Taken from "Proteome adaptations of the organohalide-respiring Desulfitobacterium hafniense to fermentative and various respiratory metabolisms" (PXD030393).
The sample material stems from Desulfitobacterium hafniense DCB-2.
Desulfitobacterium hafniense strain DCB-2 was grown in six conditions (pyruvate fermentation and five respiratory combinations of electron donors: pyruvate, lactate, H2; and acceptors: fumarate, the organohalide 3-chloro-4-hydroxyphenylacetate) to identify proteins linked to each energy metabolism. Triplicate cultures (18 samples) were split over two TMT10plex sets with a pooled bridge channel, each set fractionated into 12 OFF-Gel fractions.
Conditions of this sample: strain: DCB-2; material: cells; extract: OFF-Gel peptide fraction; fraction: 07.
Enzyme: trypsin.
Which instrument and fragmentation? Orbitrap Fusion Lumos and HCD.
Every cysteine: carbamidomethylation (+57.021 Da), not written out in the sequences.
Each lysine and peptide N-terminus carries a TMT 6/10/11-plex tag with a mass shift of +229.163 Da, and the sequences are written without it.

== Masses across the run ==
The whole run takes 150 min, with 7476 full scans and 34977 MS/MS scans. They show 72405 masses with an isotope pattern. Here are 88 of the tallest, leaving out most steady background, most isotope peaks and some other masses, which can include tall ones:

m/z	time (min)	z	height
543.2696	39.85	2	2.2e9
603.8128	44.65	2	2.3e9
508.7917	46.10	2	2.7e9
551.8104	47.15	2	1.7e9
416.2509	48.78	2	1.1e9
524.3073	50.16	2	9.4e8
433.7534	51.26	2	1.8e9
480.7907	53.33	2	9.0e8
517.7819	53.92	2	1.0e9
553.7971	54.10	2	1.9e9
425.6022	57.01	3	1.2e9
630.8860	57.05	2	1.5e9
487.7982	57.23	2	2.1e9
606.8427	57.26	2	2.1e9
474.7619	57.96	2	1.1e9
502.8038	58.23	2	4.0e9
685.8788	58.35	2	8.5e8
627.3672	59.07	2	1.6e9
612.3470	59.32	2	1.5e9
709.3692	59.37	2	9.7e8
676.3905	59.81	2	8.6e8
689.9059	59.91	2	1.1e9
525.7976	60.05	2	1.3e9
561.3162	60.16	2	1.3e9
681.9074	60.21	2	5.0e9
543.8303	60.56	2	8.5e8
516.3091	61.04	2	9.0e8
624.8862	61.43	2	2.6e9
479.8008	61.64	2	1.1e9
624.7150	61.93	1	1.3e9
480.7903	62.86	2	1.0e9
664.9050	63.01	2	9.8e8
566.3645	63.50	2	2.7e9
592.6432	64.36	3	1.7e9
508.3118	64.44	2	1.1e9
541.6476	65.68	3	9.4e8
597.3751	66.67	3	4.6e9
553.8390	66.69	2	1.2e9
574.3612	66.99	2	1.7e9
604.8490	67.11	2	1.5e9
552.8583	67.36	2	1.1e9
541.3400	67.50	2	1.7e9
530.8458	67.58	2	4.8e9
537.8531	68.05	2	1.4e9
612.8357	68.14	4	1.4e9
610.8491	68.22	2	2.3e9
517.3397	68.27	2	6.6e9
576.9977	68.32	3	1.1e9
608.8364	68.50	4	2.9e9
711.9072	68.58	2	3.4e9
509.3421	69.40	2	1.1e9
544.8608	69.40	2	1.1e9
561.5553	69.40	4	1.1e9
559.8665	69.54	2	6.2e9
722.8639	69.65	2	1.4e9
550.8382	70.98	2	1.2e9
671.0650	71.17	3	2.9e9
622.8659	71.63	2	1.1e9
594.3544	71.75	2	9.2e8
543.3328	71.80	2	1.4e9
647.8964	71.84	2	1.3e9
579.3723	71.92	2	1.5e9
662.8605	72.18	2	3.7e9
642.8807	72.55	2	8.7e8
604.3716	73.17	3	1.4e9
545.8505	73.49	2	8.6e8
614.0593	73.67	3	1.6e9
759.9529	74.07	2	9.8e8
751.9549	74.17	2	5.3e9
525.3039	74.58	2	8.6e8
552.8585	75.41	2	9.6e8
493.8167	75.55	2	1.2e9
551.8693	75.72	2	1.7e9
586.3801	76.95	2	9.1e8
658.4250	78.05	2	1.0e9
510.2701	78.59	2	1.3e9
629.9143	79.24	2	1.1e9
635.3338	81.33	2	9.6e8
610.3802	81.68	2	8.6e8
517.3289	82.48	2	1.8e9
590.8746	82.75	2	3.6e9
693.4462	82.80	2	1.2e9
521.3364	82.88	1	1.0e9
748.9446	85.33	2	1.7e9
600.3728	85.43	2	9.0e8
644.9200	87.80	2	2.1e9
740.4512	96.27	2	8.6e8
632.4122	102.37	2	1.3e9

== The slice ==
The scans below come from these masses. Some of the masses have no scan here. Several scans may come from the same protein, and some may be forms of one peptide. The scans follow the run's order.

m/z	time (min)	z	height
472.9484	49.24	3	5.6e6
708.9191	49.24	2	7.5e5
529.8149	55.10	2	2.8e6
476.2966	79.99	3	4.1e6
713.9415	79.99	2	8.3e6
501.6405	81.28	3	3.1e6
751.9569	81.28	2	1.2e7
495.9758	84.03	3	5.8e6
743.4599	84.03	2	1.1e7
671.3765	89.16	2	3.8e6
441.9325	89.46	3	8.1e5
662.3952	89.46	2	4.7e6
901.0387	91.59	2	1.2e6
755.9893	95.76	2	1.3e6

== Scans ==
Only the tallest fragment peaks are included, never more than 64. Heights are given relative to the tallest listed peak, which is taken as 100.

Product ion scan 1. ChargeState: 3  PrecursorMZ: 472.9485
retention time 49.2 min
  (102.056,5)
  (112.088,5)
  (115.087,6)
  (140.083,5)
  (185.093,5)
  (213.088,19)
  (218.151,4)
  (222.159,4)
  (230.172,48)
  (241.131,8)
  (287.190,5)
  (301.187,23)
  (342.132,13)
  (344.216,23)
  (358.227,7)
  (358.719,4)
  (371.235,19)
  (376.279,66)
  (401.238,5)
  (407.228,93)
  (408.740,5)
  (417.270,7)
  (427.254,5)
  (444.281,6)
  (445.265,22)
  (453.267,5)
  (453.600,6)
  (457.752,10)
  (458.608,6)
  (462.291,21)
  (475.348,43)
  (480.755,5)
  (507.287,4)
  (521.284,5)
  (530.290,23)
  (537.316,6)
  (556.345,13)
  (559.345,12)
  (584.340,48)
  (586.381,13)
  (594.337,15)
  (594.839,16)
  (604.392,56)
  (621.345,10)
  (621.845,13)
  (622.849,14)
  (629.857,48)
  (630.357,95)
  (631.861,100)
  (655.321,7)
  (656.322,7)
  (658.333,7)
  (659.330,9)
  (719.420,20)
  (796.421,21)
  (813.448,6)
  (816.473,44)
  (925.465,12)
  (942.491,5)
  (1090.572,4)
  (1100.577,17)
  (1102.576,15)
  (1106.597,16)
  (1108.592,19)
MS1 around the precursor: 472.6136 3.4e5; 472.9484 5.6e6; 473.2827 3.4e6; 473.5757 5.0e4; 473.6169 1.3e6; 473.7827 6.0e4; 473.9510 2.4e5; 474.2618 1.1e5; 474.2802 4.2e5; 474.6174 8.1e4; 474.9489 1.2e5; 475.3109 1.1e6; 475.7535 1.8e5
Rank 1: NTRPDEVK
Conf.: confident
Competing matches: none
Protein: Cell divisionFtsK/SpoIIIE (Dhaf_2954, B8FYQ4)
Fragment matches: 376.28 [y1+], 475.35 [y2+], 604.39 [y3+], 719.42 [y4+], 816.47 [y5+], 408.74 [y5++], 537.32 [y7++], 344.22 [b1+], 445.27 [b2+], 301.19 [b3++], 813.45 [b5+], 407.23 [b5++], 942.49 [b6+], 521.28 [b7++], 586.38 [y3-H2O+], 427.25 [b2-H2O+], 584.34 [b3-NH3+], 796.42 [b5-NH3+], 925.47 [b6-NH3+], 417.27 [a2+], 185.09 [PD-CO internal], 213.09 [PD internal], 342.13 [PDE internal], 102.06 [immonium E], 112.09 [immonium R-NH3], 230.17 [cleaved tag]

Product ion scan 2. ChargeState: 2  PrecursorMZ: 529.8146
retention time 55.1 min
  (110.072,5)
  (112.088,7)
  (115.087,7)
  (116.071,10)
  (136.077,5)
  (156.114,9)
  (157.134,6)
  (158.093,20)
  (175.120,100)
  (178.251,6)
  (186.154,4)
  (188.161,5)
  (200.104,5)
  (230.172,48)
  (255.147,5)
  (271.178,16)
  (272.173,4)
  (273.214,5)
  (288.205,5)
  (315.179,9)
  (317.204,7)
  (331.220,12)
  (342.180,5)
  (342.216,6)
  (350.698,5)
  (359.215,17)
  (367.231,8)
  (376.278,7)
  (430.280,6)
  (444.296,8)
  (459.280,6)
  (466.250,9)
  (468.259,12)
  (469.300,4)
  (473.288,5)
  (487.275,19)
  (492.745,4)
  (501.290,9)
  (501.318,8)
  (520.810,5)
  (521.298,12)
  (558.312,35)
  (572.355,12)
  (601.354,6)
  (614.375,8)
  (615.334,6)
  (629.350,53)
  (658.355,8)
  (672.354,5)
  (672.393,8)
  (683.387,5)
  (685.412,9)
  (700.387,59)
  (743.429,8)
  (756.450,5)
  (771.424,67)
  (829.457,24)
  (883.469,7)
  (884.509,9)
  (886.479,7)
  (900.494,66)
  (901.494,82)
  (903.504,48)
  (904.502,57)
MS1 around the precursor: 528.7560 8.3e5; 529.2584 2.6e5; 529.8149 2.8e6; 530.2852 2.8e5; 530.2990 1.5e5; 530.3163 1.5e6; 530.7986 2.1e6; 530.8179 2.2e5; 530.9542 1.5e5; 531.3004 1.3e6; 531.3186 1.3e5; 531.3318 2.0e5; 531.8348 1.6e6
Rank 1: EQAAAALR
Conf.: confident
Competing matches: none
Protein: Prokaryotic membrane lipoprotein lipid attachment site profile (Dhaf_2195, B8FSL8)
Fragment matches: 175.12 [y1+], 288.21 [y2+], 430.28 [y4+], 501.32 [y5+], 572.36 [y6+], 359.22 [b1+], 487.28 [b2+], 558.31 [b3+], 629.35 [b4+], 700.39 [b5+], 771.42 [b6+], 884.51 [b7+], 158.09 [y1-NH3+], 271.18 [y2-NH3+], 342.22 [y3-NH3+], 683.39 [y7-NH3+], 331.22 [a1+], 459.28 [a2+], 601.35 [a4+], 672.39 [a5+], 743.43 [a6+], 520.81 [precursor-H2O++], 521.30 [precursor-NH3++], 200.10 [QA internal], 342.18 [QAAA internal], 112.09 [immonium R-NH3], 230.17 [cleaved tag]

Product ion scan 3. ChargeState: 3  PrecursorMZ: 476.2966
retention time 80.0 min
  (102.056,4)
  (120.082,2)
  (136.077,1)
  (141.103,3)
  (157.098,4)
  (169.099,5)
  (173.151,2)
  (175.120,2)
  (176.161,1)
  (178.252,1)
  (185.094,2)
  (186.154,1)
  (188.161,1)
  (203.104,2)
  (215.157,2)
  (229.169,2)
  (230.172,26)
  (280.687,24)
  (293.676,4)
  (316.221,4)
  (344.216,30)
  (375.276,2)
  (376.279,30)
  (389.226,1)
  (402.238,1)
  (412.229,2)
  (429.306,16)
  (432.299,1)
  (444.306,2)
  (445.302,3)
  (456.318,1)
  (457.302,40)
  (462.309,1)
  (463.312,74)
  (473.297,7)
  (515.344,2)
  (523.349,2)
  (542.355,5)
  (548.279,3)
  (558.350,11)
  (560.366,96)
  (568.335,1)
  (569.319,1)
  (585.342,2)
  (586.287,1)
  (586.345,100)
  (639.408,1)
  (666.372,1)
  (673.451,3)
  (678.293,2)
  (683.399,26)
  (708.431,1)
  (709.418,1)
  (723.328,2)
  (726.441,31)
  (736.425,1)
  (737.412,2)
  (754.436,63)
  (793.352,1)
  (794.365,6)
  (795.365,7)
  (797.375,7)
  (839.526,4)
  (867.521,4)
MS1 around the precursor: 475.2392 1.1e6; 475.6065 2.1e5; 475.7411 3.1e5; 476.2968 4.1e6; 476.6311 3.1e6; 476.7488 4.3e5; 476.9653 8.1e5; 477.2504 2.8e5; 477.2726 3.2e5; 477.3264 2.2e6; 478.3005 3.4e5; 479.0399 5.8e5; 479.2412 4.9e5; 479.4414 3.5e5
Rank 1: NIEPALPSK
Conf.: confident
Competing matches: none
Protein: Cell divisionFtsK/SpoIIIE (Dhaf_2954, B8FYQ4)
Fragment matches: 376.28 [y1+], 463.31 [y2+], 560.37 [y3+], 280.69 [y3++], 673.45 [y4+], 344.22 [b1+], 457.30 [b2+], 586.35 [b3+], 683.40 [b4+], 754.44 [b5+], 867.52 [b6+], 445.30 [y2-H2O+], 542.36 [y3-H2O+], 568.34 [b3-H2O+], 569.32 [b3-NH3+], 666.37 [b4-NH3+], 736.43 [b5-H2O+], 737.41 [b5-NH3+], 316.22 [a1+], 429.31 [a2+], 558.35 [a3+], 726.44 [a5+], 839.53 [a6+], 141.10 [PA-CO internal], 157.10 [PS-CO internal], 169.10 [PA internal], 185.09 [PS internal], 102.06 [immonium E], 230.17 [cleaved tag]

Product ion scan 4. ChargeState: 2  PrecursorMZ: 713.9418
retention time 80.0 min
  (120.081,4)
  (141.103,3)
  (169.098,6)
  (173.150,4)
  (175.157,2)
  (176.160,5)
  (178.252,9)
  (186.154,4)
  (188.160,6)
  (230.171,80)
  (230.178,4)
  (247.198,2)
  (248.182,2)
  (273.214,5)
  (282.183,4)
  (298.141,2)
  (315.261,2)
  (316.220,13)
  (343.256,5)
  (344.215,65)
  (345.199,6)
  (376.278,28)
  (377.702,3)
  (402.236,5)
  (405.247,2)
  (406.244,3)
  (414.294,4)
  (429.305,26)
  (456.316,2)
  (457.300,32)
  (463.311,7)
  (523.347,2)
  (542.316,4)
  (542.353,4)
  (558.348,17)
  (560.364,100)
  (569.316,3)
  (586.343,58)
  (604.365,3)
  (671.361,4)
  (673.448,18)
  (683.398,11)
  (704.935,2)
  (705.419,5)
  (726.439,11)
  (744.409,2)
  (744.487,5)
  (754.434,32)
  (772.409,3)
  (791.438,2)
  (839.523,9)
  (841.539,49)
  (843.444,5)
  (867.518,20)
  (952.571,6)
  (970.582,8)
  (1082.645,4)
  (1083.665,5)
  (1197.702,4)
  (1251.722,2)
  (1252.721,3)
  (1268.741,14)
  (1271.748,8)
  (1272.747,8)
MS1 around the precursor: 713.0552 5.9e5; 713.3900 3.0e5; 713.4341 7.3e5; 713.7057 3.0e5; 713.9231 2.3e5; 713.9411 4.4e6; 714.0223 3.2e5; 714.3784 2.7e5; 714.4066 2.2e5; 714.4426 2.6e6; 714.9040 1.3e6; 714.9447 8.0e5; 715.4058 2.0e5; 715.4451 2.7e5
Same neutral mass as scan 3, at another charge and at about the same time. The peaks in common include that scan's b3+, b4+, b5+, b6+, y1+, y2+, y3+ and y4+.
Rank 1: NIEPALPSK
Conf.: confident
Competing matches: none
Protein: Cell divisionFtsK/SpoIIIE (Dhaf_2954, B8FYQ4)
Fragment matches: 376.28 [y1+], 463.31 [y2+], 560.36 [y3+], 673.45 [y4+], 744.49 [y5+], 841.54 [y6+], 970.58 [y7+], 1083.67 [y8+], 344.22 [b1+], 457.30 [b2+], 586.34 [b3+], 683.40 [b4+], 754.43 [b5+], 867.52 [b6+], 542.35 [y3-H2O+], 952.57 [y7-H2O+], 569.32 [b3-NH3+], 316.22 [a1+], 429.31 [a2+], 558.35 [a3+], 726.44 [a5+], 839.52 [a6+], 704.94 [precursor-H2O++], 141.10 [PA-CO internal], 169.10 [PA internal], 282.18 [PAL internal], 298.14 [EPA internal], 230.17 [cleaved tag]

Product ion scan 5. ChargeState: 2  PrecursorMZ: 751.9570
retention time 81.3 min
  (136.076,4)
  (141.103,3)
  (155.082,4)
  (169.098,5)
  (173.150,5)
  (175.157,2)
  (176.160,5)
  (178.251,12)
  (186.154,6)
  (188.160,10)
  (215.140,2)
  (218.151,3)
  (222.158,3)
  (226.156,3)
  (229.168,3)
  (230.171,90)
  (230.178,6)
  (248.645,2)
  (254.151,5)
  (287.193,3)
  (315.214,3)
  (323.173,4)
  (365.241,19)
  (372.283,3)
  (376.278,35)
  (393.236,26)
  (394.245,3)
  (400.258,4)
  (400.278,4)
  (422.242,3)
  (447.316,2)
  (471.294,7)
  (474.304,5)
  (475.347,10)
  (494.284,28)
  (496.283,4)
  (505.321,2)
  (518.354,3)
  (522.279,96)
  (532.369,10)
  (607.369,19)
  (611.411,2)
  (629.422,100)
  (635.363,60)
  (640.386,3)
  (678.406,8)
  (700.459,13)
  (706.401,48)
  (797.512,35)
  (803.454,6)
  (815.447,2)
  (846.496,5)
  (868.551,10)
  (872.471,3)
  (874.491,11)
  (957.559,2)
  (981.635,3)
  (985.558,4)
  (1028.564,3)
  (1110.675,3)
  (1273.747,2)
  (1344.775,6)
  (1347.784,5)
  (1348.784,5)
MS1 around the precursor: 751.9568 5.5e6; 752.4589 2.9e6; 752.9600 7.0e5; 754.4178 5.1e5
Rank 1: YELAPAPGVK
Conf.: confident
Competing matches: none
Protein: Cell divisionFtsK/SpoIIIE (Dhaf_2954, B8FYQ4)
Fragment matches: 376.28 [y1+], 475.35 [y2+], 532.37 [y3+], 629.42 [y4+], 700.46 [y5+], 797.51 [y6+], 868.55 [y7+], 981.64 [y8+], 1110.68 [y9+], 393.24 [b1+], 522.28 [b2+], 635.36 [b3+], 706.40 [b4+], 803.45 [b5+], 874.49 [b6+], 1028.56 [b8+], 611.41 [y4-H2O+], 365.24 [a1+], 494.28 [a2+], 607.37 [a3+], 678.41 [a4+], 846.50 [a6+], 141.10 [AP-CO internal], 155.08 [PG internal], 169.10 [AP internal], 254.15 [PGV internal], 323.17 [PAPG internal], 422.24 [PAPGV internal], 136.08 [immonium Y], 230.17 [cleaved tag]

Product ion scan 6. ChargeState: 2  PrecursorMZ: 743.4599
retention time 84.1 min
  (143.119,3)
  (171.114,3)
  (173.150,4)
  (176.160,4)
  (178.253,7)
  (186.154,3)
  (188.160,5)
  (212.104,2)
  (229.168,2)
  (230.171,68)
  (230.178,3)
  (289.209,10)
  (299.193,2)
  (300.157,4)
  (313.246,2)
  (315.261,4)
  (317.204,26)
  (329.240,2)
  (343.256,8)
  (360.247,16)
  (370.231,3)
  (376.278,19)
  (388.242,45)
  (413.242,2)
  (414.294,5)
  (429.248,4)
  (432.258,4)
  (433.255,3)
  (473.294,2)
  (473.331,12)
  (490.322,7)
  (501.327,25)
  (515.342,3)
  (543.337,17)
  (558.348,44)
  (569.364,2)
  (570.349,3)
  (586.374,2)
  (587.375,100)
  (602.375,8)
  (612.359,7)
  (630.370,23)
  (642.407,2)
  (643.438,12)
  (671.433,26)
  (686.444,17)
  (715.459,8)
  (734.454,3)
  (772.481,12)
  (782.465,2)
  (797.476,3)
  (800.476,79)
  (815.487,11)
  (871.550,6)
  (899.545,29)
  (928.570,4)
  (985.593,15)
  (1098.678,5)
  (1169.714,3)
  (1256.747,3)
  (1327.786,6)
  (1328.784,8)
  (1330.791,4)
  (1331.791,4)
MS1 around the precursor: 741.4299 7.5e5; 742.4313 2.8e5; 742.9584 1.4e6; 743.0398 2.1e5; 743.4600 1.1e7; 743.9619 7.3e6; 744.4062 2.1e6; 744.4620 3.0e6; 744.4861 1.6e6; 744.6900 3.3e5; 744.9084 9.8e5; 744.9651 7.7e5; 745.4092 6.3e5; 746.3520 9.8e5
Rank 1: SAIGIEVPNK
Conf.: confident
Competing matches: none
Protein: Cell divisionFtsK/SpoIIIE (Dhaf_2954, B8FYQ4)
Fragment matches: 376.28 [y1+], 490.32 [y2+], 587.38 [y3+], 686.44 [y4+], 815.49 [y5+], 928.57 [y6+], 985.59 [y7+], 1098.68 [y8+], 1169.71 [y9+], 317.20 [b1+], 388.24 [b2+], 501.33 [b3+], 558.35 [b4+], 671.43 [b5+], 800.48 [b6+], 899.55 [b7+], 473.29 [y2-NH3+], 569.36 [y3-H2O+], 570.35 [y3-NH3+], 797.48 [y5-H2O+], 370.23 [b2-H2O+], 782.47 [b6-H2O+], 289.21 [a1+], 360.25 [a2+], 473.33 [a3+], 643.44 [a5+], 772.48 [a6+], 871.55 [a7+], 734.45 [precursor-H2O++], 143.12 [IG-CO internal], 171.11 [IG internal], 212.10 [PN internal], 300.16 [GIE internal], 413.24 [IGIE internal], 230.17 [cleaved tag]

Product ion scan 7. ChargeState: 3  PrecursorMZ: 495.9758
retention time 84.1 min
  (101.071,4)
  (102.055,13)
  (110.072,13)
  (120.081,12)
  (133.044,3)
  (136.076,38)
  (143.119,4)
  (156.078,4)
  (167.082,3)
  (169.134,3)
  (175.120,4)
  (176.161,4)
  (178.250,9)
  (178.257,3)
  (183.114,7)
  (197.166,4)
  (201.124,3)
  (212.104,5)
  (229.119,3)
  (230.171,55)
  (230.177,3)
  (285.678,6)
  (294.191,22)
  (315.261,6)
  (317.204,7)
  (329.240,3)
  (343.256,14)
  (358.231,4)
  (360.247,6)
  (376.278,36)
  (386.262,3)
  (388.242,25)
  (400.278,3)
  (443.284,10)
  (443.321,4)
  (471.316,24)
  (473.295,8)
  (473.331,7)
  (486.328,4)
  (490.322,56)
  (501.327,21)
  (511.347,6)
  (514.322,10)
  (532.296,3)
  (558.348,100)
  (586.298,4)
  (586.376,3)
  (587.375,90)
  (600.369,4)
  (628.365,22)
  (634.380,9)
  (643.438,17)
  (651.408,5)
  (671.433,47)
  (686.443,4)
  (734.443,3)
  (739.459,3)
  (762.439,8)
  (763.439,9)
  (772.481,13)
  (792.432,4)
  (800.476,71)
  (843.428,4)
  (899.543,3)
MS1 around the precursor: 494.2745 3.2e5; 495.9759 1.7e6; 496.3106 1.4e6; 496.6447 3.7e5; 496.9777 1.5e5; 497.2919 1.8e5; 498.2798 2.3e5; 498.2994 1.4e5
Same neutral mass as scan 6, in a different charge state and at about the same time. Recurring here: scan 6's b4+, b5+, b6+, b7+, y1+, y2+, y3+ and y4+.
Rank 1: SAIGIEVPNK
Conf.: confident
Competing matches: none
Protein: Cell divisionFtsK/SpoIIIE (Dhaf_2954, B8FYQ4)
Fragment matches: 376.28 [y1+], 490.32 [y2+], 587.38 [y3+], 294.19 [y3++], 686.44 [y4+], 317.20 [b1+], 388.24 [b2+], 501.33 [b3+], 558.35 [b4+], 671.43 [b5+], 800.48 [b6+], 899.54 [b7+], 473.30 [y2-NH3+], 285.68 [y3-NH3++], 360.25 [a2+], 473.33 [a3+], 643.44 [a5+], 772.48 [a6+], 201.12 [EV-CO internal], 212.10 [PN internal], 229.12 [EV internal], 102.06 [immonium E], 230.17 [cleaved tag]

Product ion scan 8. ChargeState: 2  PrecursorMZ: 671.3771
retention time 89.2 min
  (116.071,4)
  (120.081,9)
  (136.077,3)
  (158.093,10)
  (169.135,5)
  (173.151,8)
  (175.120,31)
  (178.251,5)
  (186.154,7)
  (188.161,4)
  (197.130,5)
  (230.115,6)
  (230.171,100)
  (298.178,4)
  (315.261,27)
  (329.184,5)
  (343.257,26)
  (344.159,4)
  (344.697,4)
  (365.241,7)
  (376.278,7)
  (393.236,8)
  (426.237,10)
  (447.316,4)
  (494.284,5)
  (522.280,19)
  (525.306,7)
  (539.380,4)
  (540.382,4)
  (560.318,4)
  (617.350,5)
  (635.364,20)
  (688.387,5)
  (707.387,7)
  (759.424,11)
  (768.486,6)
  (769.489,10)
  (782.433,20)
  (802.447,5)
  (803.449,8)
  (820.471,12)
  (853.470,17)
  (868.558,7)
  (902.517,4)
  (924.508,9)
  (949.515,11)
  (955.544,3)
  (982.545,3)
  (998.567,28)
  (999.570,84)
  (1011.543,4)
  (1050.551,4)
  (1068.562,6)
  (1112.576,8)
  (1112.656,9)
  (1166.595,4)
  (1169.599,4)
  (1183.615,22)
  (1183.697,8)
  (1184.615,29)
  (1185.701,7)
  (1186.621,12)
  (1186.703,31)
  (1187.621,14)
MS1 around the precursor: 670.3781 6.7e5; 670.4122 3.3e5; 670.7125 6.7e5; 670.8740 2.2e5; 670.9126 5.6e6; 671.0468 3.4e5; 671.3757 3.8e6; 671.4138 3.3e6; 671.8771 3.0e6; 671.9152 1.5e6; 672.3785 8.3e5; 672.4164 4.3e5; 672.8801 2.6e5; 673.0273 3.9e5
Rank 1: YELFAASGVR
Conf.: confident
Competing matches: none
Protein: Cell divisionFtsK/SpoIIIE (Dhaf_2954, B8FYQ4)
Fragment matches: 175.12 [y1+], 560.32 [y6+], 707.39 [y7+], 820.47 [y8+], 949.52 [y9+], 393.24 [b1+], 522.28 [b2+], 635.36 [b3+], 782.43 [b4+], 853.47 [b5+], 924.51 [b6+], 1011.54 [b7+], 1068.56 [b8+], 158.09 [y1-NH3+], 803.45 [y8-NH3+], 617.35 [b3-H2O+], 1050.55 [b8-H2O+], 365.24 [a1+], 494.28 [a2+], 230.12 [AAS internal], 120.08 [immonium F], 136.08 [immonium Y], 230.17 [cleaved tag]
Likely interfering peptide: LPVTQVIGER/2 at m/z 670.91, with 539.38 [b3+], 768.49 [b5+], 802.45 [y7+], 998.57 [y9+]

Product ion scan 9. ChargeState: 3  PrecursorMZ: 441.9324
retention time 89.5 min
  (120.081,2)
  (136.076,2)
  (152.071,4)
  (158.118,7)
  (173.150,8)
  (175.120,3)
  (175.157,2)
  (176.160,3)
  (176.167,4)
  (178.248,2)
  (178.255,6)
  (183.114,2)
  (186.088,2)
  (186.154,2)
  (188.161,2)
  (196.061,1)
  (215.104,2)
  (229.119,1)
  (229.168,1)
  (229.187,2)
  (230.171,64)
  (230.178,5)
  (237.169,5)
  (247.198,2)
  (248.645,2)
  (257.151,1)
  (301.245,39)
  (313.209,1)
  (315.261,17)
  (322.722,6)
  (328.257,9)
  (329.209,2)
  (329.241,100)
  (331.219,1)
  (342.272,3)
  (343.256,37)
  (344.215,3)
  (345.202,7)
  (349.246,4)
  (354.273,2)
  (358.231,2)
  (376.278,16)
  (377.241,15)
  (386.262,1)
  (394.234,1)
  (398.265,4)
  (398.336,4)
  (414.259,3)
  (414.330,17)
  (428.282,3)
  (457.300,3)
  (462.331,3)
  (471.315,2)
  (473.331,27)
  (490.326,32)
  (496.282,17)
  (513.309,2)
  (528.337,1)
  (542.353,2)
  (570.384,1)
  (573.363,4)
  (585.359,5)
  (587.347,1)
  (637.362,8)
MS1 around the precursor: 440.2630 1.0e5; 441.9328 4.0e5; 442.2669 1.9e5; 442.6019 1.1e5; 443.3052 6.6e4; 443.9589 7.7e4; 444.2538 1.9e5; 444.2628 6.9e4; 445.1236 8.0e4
Rank 1: FLM[Oxidation]VDPK
Conf.: probable
Competing matches: none
Protein: Cell divisionFtsK/SpoIIIE (Dhaf_2954, B8FYQ4)
Fragment matches: 376.28 [y1+], 473.33 [y2+], 237.17 [y2++], 344.22 [y4++], 377.24 [b1+], 490.33 [b2+], 637.36 [b3+], 573.36 [b3-CH4SO+], 349.25 [a1+], 462.33 [a2+], 120.08 [immonium F], 230.17 [cleaved tag]

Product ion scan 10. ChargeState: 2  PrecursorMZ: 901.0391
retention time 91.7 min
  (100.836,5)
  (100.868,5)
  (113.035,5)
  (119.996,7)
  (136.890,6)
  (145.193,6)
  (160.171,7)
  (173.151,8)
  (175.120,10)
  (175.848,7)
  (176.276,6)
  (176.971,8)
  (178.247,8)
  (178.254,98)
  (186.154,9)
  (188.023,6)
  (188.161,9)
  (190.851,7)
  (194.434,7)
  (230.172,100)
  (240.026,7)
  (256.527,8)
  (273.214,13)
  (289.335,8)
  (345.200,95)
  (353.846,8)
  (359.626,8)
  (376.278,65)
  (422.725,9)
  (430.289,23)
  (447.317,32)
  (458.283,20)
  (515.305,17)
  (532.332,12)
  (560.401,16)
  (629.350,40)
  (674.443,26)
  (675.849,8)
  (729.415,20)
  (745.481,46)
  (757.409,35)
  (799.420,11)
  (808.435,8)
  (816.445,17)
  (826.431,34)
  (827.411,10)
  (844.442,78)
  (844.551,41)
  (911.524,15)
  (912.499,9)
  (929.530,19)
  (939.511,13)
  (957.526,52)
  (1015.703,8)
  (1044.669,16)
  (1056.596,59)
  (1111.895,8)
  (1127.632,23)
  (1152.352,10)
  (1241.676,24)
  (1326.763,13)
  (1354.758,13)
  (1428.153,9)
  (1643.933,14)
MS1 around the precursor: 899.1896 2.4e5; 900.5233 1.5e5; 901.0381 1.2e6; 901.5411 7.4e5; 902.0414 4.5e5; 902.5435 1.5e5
Rank 1: DIGNQSIVANLAK
Conf.: confident
Competing matches: none
Protein: Cell divisionFtsK/SpoIIIE (Dhaf_2954, B8FYQ4)
Fragment matches: 376.28 [y1+], 447.32 [y2+], 560.40 [y3+], 674.44 [y4+], 745.48 [y5+], 844.55 [y6+], 1044.67 [y8+], 345.20 [b1+], 458.28 [b2+], 515.31 [b3+], 629.35 [b4+], 757.41 [b5+], 844.44 [b6+], 957.53 [b7+], 1056.60 [b8+], 1127.63 [b9+], 1241.68 [b10+], 1354.76 [b11+], 1326.76 [y11-NH3+], 826.43 [b6-H2O+], 827.41 [b6-NH3+], 939.51 [b7-H2O+], 430.29 [a2+], 729.42 [a5+], 816.45 [a6+], 929.53 [a7+], 230.17 [cleaved tag]

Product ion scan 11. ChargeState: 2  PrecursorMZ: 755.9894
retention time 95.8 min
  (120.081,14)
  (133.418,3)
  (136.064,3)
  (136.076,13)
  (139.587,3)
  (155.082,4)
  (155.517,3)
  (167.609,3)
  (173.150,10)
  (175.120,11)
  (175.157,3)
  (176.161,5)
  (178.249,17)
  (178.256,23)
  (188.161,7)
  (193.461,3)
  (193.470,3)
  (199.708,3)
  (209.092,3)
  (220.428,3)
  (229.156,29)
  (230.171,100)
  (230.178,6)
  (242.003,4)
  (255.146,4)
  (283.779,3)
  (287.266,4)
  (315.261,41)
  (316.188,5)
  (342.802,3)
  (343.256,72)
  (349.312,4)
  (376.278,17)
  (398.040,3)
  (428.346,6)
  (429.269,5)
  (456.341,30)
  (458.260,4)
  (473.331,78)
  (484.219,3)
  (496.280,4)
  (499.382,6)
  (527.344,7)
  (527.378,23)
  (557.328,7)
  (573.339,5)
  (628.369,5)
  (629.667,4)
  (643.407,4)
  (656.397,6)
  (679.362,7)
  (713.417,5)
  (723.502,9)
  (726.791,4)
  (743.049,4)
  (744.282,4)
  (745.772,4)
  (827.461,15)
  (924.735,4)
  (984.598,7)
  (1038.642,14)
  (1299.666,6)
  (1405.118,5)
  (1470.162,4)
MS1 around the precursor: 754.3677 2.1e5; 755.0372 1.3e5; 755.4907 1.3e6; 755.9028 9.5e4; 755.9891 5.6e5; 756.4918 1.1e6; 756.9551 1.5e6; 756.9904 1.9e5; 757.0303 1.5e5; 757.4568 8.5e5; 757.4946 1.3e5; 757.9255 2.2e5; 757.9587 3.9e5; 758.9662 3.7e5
Rank 1: LLAPVVTDPK
Conf.: likely
Competing matches: LIAPVVTDPK [unlikely]
I/L variants: identical fragment masses.
Protein: Cell divisionFtsK/SpoIIIE (Dhaf_2954, B8FYQ4)
Fragment matches (first sequence): 376.28 [y1+], 473.33 [y2+], 984.60 [y7+], 343.26 [b1+], 456.34 [b2+], 527.38 [b3+], 723.50 [b5+], 1038.64 [b8+], 315.26 [a1+], 428.35 [a2+], 499.38 [a3+], 230.17 [cleaved tag]

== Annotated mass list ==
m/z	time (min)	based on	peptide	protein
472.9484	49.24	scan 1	NTRPDEVK	Cell divisionFtsK/SpoIIIE (B8FYQ4)
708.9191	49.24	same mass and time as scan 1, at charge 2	NTRPDEVK	Cell divisionFtsK/SpoIIIE (B8FYQ4)
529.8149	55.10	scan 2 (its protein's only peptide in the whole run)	EQAAAALR	Prokaryotic membrane lipoprotein lipid attachment site profile (B8FSL8) (rests on one peptide)
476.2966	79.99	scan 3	NIEPALPSK	Cell divisionFtsK/SpoIIIE (B8FYQ4)
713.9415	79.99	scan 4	NIEPALPSK	Cell divisionFtsK/SpoIIIE (B8FYQ4)
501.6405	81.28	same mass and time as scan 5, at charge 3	YELAPAPGVK	Cell divisionFtsK/SpoIIIE (B8FYQ4)
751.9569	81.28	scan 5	YELAPAPGVK	Cell divisionFtsK/SpoIIIE (B8FYQ4)
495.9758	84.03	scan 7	SAIGIEVPNK	Cell divisionFtsK/SpoIIIE (B8FYQ4)
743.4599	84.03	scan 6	SAIGIEVPNK	Cell divisionFtsK/SpoIIIE (B8FYQ4)
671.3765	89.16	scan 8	YELFAASGVR	Cell divisionFtsK/SpoIIIE (B8FYQ4)
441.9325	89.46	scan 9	FLM[Oxidation]VDPK	Cell divisionFtsK/SpoIIIE (B8FYQ4)
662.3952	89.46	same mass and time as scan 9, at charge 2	FLM[Oxidation]VDPK	Cell divisionFtsK/SpoIIIE (B8FYQ4)
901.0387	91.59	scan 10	DIGNQSIVANLAK	Cell divisionFtsK/SpoIIIE (B8FYQ4)
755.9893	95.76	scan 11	LLAPVVTDPK (I or L uncertain)	Cell divisionFtsK/SpoIIIE (B8FYQ4)

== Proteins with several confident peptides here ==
- Scans 1, 3, 4, 5, 6, 7, 8, 9, 10 and 11: 8 peptides of Cell divisionFtsK/SpoIIIE (Dhaf_2954, B8FYQ4). These scans cover residues 195-203, 447-456, 486-495, 525-537, 565-579, 592-601 and 618-627 of its 874 residues.